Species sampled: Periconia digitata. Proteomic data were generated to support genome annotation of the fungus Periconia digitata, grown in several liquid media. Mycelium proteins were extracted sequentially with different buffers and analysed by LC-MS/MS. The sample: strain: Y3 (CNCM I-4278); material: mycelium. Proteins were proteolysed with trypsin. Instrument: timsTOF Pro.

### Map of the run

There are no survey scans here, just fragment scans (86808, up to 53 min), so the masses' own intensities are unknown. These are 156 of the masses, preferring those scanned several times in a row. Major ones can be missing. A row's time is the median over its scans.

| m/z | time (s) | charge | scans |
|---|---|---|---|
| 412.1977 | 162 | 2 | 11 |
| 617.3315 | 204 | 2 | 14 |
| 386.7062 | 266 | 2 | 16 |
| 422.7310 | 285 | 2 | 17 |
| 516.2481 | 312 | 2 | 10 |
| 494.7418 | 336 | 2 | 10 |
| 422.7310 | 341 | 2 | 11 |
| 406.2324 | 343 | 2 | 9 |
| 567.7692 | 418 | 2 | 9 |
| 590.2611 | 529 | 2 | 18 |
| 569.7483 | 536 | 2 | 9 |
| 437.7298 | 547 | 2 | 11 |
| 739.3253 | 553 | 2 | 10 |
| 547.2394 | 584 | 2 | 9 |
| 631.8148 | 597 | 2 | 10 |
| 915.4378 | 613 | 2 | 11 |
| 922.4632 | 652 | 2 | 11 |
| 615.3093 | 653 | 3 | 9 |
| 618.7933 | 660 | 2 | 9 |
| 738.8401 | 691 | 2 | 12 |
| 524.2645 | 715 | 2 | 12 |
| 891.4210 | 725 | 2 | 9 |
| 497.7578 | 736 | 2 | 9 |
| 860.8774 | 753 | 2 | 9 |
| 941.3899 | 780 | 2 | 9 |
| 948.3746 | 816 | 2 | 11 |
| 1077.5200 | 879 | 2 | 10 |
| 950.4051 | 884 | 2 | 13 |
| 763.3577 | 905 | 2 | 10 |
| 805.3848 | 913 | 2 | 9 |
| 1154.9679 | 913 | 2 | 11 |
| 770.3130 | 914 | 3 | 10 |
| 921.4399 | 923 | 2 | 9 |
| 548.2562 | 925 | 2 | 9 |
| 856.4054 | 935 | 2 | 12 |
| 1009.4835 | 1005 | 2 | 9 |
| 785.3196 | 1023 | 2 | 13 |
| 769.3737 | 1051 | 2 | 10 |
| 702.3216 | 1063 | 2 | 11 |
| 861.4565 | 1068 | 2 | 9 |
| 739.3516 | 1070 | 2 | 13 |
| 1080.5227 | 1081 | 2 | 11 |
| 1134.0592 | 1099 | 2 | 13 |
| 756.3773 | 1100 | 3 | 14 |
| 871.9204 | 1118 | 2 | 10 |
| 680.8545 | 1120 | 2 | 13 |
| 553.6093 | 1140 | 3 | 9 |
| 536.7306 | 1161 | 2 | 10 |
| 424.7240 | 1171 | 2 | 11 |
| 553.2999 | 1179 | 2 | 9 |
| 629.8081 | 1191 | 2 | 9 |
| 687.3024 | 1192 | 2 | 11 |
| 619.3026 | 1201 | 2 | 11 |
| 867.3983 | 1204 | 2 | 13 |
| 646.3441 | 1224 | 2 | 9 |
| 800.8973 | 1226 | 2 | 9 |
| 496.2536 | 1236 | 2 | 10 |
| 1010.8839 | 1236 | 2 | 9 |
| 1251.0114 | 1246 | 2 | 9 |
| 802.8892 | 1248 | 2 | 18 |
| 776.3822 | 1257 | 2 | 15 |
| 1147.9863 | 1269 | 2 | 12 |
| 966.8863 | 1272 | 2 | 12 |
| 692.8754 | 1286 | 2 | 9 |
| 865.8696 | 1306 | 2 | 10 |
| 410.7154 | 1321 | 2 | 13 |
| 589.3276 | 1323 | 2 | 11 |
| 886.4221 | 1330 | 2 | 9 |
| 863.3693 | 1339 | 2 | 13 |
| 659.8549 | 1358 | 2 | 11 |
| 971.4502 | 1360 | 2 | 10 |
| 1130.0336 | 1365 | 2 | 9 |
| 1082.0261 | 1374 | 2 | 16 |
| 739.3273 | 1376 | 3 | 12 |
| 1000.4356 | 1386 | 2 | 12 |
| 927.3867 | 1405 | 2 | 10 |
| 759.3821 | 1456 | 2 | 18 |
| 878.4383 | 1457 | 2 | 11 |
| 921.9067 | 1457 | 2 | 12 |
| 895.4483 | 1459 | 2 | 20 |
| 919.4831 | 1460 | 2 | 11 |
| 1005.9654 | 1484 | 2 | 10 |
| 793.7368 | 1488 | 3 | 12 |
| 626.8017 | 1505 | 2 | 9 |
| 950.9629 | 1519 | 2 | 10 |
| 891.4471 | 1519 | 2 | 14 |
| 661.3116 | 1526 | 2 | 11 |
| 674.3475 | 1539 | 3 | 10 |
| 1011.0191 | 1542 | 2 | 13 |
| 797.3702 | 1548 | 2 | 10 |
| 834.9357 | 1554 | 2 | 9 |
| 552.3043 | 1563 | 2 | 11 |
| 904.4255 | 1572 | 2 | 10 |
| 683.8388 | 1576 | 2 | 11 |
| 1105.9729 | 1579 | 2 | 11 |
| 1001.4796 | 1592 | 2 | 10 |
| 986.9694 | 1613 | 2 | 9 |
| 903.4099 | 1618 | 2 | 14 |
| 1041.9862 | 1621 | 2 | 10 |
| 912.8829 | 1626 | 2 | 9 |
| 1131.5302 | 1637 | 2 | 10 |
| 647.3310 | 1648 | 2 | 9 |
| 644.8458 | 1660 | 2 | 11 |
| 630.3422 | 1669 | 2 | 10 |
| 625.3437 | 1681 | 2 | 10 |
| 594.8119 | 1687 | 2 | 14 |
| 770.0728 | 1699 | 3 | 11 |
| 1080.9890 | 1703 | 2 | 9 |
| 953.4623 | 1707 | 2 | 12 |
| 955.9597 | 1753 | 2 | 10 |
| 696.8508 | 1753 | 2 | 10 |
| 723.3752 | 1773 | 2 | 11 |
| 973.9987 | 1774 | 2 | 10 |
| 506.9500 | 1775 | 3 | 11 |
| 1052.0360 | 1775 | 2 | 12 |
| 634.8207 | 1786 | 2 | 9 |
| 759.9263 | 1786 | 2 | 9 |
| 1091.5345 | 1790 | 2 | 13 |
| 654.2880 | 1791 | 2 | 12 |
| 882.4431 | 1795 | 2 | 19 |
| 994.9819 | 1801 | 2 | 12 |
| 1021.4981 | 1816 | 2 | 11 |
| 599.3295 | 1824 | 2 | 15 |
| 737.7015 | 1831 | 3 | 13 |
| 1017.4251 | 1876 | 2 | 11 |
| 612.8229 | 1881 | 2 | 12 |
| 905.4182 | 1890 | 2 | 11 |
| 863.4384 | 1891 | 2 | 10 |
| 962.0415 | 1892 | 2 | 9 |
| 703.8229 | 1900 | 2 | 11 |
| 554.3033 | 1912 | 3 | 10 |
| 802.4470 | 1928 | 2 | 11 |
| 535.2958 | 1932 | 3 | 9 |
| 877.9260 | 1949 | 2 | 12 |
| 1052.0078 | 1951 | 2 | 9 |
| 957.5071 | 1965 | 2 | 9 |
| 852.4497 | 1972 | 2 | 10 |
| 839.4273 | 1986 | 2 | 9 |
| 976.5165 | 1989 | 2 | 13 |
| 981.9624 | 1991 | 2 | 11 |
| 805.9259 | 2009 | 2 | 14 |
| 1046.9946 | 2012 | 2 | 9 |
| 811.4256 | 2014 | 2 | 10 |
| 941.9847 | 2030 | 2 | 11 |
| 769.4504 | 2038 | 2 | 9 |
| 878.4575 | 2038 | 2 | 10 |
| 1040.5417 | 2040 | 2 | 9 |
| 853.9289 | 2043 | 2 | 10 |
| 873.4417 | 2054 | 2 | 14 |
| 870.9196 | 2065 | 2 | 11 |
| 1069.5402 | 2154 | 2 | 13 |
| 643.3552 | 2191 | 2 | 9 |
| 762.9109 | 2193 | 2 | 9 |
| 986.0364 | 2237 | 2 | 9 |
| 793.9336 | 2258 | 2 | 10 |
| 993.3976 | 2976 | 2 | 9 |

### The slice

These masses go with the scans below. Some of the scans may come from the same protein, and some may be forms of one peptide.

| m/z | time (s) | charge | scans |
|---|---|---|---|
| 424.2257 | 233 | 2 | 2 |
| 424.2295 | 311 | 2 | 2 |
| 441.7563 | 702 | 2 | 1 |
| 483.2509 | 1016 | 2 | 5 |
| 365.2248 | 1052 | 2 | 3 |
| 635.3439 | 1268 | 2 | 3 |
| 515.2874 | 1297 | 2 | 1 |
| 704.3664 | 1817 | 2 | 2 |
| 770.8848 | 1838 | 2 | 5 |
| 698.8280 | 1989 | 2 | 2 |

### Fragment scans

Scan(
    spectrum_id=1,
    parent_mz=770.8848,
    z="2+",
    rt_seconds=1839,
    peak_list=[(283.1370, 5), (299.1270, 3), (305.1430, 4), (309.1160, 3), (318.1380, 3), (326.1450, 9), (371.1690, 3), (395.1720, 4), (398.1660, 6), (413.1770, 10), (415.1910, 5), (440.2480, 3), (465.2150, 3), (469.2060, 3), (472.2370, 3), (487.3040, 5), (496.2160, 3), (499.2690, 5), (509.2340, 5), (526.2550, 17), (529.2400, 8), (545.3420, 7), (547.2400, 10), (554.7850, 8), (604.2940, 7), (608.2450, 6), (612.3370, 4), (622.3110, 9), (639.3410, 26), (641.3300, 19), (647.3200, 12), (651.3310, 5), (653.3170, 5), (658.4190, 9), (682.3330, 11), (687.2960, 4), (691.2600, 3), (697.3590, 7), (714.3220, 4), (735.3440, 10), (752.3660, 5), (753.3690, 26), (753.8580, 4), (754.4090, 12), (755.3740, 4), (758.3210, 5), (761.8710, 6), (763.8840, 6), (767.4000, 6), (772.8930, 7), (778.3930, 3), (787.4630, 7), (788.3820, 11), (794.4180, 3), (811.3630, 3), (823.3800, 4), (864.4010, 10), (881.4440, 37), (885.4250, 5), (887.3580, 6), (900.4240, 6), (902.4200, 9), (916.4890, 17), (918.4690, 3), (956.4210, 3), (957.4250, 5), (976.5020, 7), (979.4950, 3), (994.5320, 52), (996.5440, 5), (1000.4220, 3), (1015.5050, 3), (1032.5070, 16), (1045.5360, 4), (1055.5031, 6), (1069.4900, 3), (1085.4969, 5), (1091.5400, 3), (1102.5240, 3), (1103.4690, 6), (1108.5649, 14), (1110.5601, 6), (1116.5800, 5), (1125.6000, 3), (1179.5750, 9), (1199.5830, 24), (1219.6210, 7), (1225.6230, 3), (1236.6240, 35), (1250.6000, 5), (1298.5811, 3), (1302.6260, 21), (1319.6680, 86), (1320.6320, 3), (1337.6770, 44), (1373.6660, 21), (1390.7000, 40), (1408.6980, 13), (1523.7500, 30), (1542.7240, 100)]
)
Assigned peaks:
y3 +TAN: 305.1430
y5 +NQ: 547.2400
y7 +QI: 788.3820
y8 +N: 902.4200
y9 +L: 1015.5050
b3 +NPS: 299.1270
b4 +N: 413.1770
b5 +I: 526.2550
b6 +L: 639.3410
b7 +N: 753.3690
b8 +Q: 881.4440
b9 +I: 994.5320
b10 +N: 1108.5649
b11 +Q: 1236.6240
b12 +T: 1337.6770
b13 +A: 1408.6980
y4-18: 415.1910
y5-18: 529.2400
y10-18: 1110.5601
y11-17: 1225.6230
b4-18: 395.1720
b5-17: 509.2340
b6-17: 622.3110
b8-17: 864.4010
b9-18: 976.5020
b10-17: 1091.5400
b11-17: 1219.6210
b12-18: 1319.6680
b12-17: 1320.6320
b13-18: 1390.7000
precursor-18^2: 761.8710
Peptide: NPSNILNQINQTAN (probable); alternatively PNSNILNQINQTAN (unlikely)
Two adjacent residues could be the other way round.

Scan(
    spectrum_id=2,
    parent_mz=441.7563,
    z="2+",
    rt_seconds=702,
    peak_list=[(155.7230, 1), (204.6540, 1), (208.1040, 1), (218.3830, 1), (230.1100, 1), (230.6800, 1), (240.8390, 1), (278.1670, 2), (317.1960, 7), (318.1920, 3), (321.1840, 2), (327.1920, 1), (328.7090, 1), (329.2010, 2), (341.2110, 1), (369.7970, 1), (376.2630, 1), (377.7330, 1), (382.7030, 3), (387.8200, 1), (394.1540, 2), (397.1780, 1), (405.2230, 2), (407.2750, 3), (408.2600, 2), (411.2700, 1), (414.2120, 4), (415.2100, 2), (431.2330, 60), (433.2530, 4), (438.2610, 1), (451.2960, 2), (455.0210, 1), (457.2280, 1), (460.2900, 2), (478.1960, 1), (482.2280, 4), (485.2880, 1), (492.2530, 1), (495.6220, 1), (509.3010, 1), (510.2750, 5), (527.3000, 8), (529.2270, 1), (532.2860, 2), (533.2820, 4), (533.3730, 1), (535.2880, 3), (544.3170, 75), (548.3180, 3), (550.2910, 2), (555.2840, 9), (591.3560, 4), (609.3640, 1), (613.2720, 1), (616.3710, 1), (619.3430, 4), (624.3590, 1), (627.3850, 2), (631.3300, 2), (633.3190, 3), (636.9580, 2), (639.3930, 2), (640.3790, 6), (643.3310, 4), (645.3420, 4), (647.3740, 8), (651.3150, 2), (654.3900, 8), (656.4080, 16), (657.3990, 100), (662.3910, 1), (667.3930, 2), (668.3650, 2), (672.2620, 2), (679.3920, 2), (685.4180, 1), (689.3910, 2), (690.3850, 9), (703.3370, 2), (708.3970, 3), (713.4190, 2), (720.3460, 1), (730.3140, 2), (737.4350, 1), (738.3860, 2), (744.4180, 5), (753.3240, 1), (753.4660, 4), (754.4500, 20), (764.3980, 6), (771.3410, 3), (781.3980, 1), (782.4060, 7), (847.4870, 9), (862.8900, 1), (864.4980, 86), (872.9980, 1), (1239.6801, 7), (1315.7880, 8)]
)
Assigned peaks:
y3 +AAR: 317.1960
y4 +N: 431.2330
y5 +I: 544.3170
y6 +I: 657.3990
y6^2: 329.2010
y7 +P: 754.4500
y7^2: 377.7330
b7: 708.3970
y4-17: 414.2120
y6-17: 640.3790
y7-17: 737.4350
b2-18: 208.1040
b5-18: 548.3180
b6-18: 619.3430
b7-18: 690.3850
int. PIINA: 509.3010
Peptide: QPIINAAR (confident)

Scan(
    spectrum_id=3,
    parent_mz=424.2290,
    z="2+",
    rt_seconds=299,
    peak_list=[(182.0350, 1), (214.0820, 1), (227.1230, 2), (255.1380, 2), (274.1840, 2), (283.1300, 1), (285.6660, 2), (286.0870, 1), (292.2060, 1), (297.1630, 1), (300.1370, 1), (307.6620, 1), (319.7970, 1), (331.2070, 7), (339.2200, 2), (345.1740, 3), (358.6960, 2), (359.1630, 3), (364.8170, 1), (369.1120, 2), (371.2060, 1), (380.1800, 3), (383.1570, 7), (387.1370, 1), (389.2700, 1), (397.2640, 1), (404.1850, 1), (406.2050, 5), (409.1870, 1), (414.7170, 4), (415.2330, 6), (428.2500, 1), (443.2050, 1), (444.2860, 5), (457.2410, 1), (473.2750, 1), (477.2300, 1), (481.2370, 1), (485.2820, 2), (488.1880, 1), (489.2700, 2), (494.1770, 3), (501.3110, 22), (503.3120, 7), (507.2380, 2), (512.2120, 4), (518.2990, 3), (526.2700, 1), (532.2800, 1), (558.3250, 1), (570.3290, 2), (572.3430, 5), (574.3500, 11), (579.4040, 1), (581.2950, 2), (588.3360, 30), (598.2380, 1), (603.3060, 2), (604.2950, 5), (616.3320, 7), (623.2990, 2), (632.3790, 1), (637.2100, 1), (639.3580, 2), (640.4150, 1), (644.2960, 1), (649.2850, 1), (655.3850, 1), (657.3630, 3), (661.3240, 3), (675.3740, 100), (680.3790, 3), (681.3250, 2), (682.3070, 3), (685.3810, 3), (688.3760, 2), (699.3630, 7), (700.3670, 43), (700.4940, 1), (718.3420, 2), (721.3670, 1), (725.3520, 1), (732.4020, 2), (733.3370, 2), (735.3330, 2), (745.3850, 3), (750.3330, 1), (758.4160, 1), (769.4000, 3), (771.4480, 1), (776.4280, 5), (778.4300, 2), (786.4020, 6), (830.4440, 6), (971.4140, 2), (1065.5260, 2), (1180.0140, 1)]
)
Assigned peaks:
y3 +VGR: 331.2070
y4 +I: 444.2860
y5 +G: 501.3110
y6 +S: 588.3360
y7 +S: 675.3740
y8 +T: 776.4280
b5: 404.1850
b7 +IV: 616.3320
y6-18: 570.3290
y6-18^2: 285.6660
y7-18: 657.3630
y8-18: 758.4160
precursor-18^2: 415.2330
int. SSGI: 345.1740
Peptide: ATSSGIVGR (confident)

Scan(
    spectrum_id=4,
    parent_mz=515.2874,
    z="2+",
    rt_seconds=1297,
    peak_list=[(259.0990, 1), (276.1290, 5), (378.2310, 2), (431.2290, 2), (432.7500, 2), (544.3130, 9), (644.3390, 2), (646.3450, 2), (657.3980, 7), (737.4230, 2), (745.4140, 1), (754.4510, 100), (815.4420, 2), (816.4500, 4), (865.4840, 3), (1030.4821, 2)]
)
Against scan 2, the neutral mass is about 147.06 Da heavier. Shared peaks include that scan's y4, y5, y6 and y7.
Assigned peaks:
y4: 431.2290
y5 +I: 544.3130
y6 +I: 657.3980
y7 +P: 754.4510
b2 +FQ: 276.1290
y7-17: 737.4230
y8-17: 865.4840
Peptide: FQPIINAAR (confident)

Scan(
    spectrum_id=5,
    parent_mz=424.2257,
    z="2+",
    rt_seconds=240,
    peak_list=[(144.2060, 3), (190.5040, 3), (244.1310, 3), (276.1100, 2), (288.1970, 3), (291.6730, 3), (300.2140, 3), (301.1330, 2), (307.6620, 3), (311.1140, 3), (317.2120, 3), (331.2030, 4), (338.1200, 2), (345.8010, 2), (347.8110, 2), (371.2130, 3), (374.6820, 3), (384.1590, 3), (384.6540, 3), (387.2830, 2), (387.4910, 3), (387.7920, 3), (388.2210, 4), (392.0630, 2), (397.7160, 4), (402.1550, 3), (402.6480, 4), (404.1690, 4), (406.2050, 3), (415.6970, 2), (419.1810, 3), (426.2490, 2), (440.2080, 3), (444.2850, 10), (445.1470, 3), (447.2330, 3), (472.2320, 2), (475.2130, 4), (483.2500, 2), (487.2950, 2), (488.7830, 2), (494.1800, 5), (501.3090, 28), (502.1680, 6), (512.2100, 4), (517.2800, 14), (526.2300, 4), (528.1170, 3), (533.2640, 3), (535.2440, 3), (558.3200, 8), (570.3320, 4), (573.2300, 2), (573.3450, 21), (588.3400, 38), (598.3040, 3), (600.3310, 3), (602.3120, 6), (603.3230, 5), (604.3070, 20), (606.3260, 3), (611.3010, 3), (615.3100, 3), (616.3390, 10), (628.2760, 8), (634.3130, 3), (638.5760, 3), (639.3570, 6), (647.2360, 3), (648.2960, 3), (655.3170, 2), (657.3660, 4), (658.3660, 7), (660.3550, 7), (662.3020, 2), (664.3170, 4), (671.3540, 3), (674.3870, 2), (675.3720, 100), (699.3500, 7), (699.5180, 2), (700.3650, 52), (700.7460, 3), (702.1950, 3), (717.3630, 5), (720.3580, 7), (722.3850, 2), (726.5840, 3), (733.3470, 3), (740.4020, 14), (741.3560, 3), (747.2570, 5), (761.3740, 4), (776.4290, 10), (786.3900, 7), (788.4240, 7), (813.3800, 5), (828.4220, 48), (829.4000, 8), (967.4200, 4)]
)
Same precursor as scan 3. The peaks in common include scan 3's b7, y3, y4, y5, y6, y7 and y8.
Assigned peaks:
y3 +VGR: 331.2030
y4 +I: 444.2850
y5 +G: 501.3090
y6 +S: 588.3400
y7 +S: 675.3720
y8 +T: 776.4290
b5: 404.1690
b7 +IV: 616.3390
y6-18: 570.3320
y7-18: 657.3660
b7-18: 598.3040
Peptide: ATSSGIVGR (probable)

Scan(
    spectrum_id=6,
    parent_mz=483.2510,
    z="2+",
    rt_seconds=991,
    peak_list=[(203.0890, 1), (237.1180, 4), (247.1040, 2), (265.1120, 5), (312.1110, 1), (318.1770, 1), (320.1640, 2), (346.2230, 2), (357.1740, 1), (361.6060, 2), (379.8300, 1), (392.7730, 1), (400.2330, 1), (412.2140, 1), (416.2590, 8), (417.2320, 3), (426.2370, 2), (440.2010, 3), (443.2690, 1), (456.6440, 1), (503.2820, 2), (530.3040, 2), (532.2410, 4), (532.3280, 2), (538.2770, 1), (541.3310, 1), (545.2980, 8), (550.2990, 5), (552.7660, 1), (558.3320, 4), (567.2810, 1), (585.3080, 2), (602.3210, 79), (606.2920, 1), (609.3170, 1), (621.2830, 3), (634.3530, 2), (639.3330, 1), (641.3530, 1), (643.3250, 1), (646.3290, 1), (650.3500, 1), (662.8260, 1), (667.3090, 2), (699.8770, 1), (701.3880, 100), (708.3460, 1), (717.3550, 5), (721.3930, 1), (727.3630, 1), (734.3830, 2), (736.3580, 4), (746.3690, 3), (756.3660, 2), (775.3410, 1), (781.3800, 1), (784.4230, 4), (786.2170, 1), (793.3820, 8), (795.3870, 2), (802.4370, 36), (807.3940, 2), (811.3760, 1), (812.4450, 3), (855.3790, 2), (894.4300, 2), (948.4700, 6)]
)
Assigned peaks:
y4: 416.2590
y5 +E: 545.2980
y6 +G: 602.3210
y7 +V: 701.3880
y8 +T: 802.4370
b6: 621.2830
y8-18: 784.4230
b2-18: 247.1040
b5-18: 532.2410
a2: 237.1180
int. VGEA: 357.1740
Peptide: YTVGEAIGR (confident)

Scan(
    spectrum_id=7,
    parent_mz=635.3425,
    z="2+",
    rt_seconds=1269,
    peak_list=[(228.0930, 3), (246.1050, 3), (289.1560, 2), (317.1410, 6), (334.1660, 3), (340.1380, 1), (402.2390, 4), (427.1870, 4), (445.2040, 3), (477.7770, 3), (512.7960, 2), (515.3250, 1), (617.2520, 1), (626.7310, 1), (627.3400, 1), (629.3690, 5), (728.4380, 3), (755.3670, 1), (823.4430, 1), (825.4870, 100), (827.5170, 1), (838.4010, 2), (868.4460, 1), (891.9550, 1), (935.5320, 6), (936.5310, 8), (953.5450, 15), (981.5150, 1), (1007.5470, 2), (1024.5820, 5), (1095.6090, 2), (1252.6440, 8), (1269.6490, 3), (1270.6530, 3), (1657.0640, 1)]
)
Assigned peaks:
y2 +NR: 289.1560
y3 +L: 402.2390
y4 +I: 515.3250
y5 +N: 629.3690
y6 +V: 728.4380
y7 +P: 825.4870
y8 +Q: 953.5450
y9 +A: 1024.5820
y9^2: 512.7960
y10 +A: 1095.6090
b3 +SSA: 246.1050
b4 +A: 317.1410
b5 +Q: 445.2040
b8 +PVN: 755.3670
b9 +I: 868.4460
b10 +L: 981.5150
y8-17: 936.5310
y9-17: 1007.5470
b3-18: 228.0930
b5-18: 427.1870
Peptide: SSAAQPVNILNR (confident)

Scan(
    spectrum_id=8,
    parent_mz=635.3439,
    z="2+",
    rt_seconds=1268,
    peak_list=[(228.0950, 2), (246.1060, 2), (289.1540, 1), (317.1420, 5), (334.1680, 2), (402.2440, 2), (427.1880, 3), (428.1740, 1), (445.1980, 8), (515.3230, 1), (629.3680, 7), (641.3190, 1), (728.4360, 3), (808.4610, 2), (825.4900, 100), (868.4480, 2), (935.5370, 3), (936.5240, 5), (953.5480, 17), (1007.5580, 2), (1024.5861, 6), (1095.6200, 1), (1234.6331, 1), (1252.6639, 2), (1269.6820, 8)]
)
Same precursor as scan 7 and at about the same time. The peaks in common include that scan's y3, y4, y5, y6, y7, y8, y9 and y10.
Assigned peaks:
y2 +NR: 289.1540
y3 +L: 402.2440
y4 +I: 515.3230
y5 +N: 629.3680
y6 +V: 728.4360
y7 +P: 825.4900
y8 +Q: 953.5480
y9 +A: 1024.5861
y10 +A: 1095.6200
b3 +SSA: 246.1060
b4 +A: 317.1420
b5 +Q: 445.1980
b7 +PV: 641.3190
b9 +NI: 868.4480
y7-17: 808.4610
y8-17: 936.5240
y9-17: 1007.5580
b3-18: 228.0950
b5-18: 427.1880
b5-17: 428.1740
precursor: 1269.6820
Peptide: SSAAQPVNILNR (confident)

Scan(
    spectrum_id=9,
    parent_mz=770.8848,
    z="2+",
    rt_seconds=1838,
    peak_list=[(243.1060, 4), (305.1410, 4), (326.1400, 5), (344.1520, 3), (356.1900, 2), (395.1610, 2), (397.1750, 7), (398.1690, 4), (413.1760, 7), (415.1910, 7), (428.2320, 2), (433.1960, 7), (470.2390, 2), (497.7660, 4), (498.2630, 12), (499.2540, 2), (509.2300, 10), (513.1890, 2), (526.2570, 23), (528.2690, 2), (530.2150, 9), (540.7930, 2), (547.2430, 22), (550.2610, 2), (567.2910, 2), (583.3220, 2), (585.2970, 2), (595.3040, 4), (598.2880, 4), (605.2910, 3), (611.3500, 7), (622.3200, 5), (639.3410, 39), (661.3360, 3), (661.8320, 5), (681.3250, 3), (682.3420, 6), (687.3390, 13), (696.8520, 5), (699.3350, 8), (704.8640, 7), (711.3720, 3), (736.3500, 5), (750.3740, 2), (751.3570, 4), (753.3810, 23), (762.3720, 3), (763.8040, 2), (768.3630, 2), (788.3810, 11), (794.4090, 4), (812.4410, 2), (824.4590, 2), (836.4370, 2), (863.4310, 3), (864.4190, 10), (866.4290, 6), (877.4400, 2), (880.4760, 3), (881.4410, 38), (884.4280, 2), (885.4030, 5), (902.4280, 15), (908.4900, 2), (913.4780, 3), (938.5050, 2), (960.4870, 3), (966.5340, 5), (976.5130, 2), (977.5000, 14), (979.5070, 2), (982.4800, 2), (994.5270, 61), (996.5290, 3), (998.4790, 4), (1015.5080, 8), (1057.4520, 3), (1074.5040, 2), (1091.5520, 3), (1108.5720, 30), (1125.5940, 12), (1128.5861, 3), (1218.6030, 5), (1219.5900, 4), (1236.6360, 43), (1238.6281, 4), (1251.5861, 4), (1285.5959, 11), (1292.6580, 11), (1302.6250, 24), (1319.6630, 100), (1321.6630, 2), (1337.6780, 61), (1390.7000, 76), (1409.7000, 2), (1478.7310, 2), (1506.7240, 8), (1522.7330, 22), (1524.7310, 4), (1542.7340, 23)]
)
The same precursor as scan 1 and at about the same time. Recurring here: scan 1's b10, b11, b12, y3, y5, y7, y8 and y9.
Assigned peaks:
y3 +TAN: 305.1410
y4 +Q: 433.1960
y5 +N: 547.2430
y7 +QI: 788.3810
y8 +N: 902.4280
y9 +L: 1015.5080
y10 +I: 1128.5861
b4: 413.1760
b5 +I: 526.2570
b6 +L: 639.3410
b7 +N: 753.3810
b8 +Q: 881.4410
b9 +I: 994.5270
b10 +N: 1108.5720
b11 +Q: 1236.6360
b12 +T: 1337.6780
y4-18: 415.1910
y5-17: 530.2150
y8-18: 884.4280
y8-17: 885.4030
y9-17: 998.4790
y13-17: 1409.7000
b4-18: 395.1610
b5-17: 509.2300
b6-17: 622.3200
b7-17: 736.3500
b8-18: 863.4310
b8-17: 864.4190
b9-18: 976.5130
b9-17: 977.5000
b10-17: 1091.5520
b11-18: 1218.6030
b11-17: 1219.5900
b12-18: 1319.6630
b13-18: 1390.7000
a5: 498.2630
a6: 611.3500
a9: 966.5340
precursor-17^2: 762.3720
int. NQ: 243.1060
int. NQT: 344.1520
int. LNQ: 356.1900
Peptide: NPSNILNQINQTAN (confident)

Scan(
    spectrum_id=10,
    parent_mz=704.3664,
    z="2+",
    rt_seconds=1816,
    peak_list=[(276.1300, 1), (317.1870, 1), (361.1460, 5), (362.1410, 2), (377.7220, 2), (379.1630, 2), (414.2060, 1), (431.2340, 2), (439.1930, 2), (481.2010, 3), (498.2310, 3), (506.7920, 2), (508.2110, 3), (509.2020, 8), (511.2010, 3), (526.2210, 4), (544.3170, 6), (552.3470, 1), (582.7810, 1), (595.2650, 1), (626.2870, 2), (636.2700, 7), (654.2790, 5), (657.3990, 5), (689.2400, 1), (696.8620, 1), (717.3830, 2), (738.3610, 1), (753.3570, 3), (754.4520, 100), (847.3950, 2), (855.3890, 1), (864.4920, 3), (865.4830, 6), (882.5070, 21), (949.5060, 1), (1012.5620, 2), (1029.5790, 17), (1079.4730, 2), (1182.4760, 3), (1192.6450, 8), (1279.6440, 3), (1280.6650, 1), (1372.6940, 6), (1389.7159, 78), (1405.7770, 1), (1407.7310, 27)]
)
Relative to scan 4, this peptide measures about 378.16 Da heavier. Shared peaks include scan 4's y4, y5, y6 and y7. Moved by the same mass: that scan's b2 to 654.2790 (b5 here).
Assigned peaks:
y3 +AAR: 317.1870
y4 +N: 431.2340
y5 +I: 544.3170
y6 +I: 657.3990
y7 +P: 754.4520
y8 +Q: 882.5070
y9 +F: 1029.5790
y10 +Y: 1192.6450
b3 +QSY: 379.1630
b4 +F: 526.2210
b5 +Q: 654.2790
y4-17: 414.2060
y8-17: 865.4830
y9-17: 1012.5620
b3-18: 361.1460
b4-18: 508.2110
b4-17: 509.2020
b5-18: 636.2700
b7-17: 847.3950
a4: 498.2310
a5: 626.2870
precursor: 1407.7310
int. FQ: 276.1300
int. YFQ: 439.1930
Peptide: QSYFQPIINAAR (confident)

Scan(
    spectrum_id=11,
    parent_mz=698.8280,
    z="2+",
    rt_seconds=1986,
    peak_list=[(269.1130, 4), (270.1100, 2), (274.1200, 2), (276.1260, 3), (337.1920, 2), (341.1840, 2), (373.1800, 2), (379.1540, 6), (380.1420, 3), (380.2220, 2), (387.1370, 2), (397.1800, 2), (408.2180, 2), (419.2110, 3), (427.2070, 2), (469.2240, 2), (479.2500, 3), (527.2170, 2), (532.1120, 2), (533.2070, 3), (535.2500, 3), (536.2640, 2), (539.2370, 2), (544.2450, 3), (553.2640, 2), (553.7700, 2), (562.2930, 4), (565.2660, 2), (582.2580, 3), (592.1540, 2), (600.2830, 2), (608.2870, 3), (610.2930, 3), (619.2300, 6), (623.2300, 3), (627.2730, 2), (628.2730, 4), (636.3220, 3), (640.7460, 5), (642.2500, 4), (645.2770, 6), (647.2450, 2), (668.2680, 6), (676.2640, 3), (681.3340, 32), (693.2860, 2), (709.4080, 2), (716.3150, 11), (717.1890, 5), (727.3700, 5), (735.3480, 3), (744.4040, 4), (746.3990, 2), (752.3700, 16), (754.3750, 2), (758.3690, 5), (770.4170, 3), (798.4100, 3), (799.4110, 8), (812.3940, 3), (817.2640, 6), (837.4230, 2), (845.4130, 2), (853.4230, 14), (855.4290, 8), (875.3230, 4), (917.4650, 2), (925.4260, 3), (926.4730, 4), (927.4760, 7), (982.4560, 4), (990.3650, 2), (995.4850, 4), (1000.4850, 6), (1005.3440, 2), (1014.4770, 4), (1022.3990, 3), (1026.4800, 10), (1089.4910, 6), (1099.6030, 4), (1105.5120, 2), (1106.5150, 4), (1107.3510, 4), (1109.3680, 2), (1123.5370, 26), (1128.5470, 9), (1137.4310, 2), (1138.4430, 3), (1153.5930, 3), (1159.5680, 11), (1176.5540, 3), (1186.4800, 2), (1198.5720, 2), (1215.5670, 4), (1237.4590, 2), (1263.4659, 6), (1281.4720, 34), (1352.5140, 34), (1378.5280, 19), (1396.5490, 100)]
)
Assigned peaks:
y2 +SY: 269.1130
y4 +FQ: 544.2450
y5 +T: 645.2770
y6 +A: 716.3150
y9 +PNV: 1026.4800
y10 +P: 1123.5370
b3 +AMA: 274.1200
b6 +PPN: 582.2580
b7 +V: 681.3340
b8 +A: 752.3700
b9 +T: 853.4230
b10 +F: 1000.4850
b11 +Q: 1128.5470
b12 +S: 1215.5670
y3-18: 379.1540
y3-17: 380.1420
y4-17: 527.2170
y5-18: 627.2730
y5-17: 628.2730
y10-18: 1105.5120
y10-17: 1106.5150
y11-18: 1176.5540
b8-17: 735.3480
b10-18: 982.4560
b12-17: 1198.5720
int. PPNV: 408.2180
Peptide: AMAPPNVATFQSY (confident)

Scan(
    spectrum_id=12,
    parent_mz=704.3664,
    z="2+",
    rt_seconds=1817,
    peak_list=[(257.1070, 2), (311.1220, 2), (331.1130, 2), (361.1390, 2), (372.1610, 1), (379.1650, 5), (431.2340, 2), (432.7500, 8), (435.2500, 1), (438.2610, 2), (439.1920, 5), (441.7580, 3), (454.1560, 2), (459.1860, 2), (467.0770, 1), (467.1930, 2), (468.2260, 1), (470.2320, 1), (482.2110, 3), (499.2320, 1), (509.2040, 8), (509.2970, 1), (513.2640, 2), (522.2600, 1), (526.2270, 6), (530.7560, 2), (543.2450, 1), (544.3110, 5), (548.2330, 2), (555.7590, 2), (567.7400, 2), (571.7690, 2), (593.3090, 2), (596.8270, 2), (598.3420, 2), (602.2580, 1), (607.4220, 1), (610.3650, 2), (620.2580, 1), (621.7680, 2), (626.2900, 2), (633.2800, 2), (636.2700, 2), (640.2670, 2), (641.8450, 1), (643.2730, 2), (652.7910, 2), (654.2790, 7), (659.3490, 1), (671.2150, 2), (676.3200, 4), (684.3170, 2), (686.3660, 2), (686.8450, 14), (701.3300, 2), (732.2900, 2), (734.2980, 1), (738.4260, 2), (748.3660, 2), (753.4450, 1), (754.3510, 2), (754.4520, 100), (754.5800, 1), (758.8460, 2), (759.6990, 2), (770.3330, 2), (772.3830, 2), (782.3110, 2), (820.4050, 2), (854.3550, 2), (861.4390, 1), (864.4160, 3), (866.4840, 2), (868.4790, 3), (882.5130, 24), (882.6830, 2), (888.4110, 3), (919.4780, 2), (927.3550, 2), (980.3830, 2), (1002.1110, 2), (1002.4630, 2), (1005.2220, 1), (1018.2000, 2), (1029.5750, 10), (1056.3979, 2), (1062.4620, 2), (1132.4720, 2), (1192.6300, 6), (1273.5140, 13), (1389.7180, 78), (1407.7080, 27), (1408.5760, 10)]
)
The same precursor as scan 10 and at about the same time. The peaks in common include that scan's b4, b5, y4, y5, y7, y8, y9 and y10.
Assigned peaks:
y4: 431.2340
y5 +I: 544.3110
y7 +PI: 754.4520
y8 +Q: 882.5130
y8^2: 441.7580
y9 +F: 1029.5750
y10 +Y: 1192.6300
y10^2: 596.8270
b3 +QSY: 379.1650
b4 +F: 526.2270
b5 +Q: 654.2790
b7 +PI: 864.4160
b4-17: 509.2040
b5-18: 636.2700
b6-17: 734.2980
a5: 626.2900
int. YFQ: 439.1920
Peptide: QSYFQPIINAAR (confident)

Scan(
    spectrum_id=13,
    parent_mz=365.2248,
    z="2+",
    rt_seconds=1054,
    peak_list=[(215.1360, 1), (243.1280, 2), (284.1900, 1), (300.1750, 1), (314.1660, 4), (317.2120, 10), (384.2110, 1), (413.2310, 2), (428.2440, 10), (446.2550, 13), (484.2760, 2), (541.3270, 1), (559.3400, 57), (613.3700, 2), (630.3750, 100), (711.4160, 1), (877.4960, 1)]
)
Assigned peaks:
y3 +LGK: 317.2120
y4 +E: 446.2550
y5 +L: 559.3400
y6 +A: 630.3750
y4-18: 428.2440
y5-18: 541.3270
Peptide: VALELGK (likely)

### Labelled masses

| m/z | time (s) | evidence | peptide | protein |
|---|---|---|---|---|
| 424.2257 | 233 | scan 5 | ATSSGIVGR | Uncharacterized protein (A0A9W4UPS0) |
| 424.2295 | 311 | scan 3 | ATSSGIVGR | Uncharacterized protein (A0A9W4UPS0) |
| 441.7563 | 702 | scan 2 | QPIINAAR | Uncharacterized protein (A0A9W4UPS0) |
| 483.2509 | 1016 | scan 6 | YTVGEAIGR | Uncharacterized protein (A0A9W4UPS0) |
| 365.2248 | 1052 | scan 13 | VALELGK (uncertain) | Uncharacterized protein (A0A9W4UPS0), if the peptide is right |
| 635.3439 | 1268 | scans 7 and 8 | SSAAQPVNILNR | Uncharacterized protein (A0A9W4UPS0) |
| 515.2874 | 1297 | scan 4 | FQPIINAAR | Uncharacterized protein (A0A9W4UPS0) |
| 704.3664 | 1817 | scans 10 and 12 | QSYFQPIINAAR | Uncharacterized protein (A0A9W4UPS0) |
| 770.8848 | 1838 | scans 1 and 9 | NPSNILNQINQTAN | Uncharacterized protein (A0A9W4UPS0) |
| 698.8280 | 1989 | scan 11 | AMAPPNVATFQSY | Uncharacterized protein (A0A9W4UPS0) |

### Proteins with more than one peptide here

- Scans 1, 2, 3, 4, 5, 6, 7, 8, 9, 10, 11 and 12: 8 peptides of Uncharacterized protein (PDIGIT_LOCUS13029, A0A9W4UPS0). These scans cover residues 74-82, 109-156 and 179-187 of its 200 residues. Scan 13 may belong here too.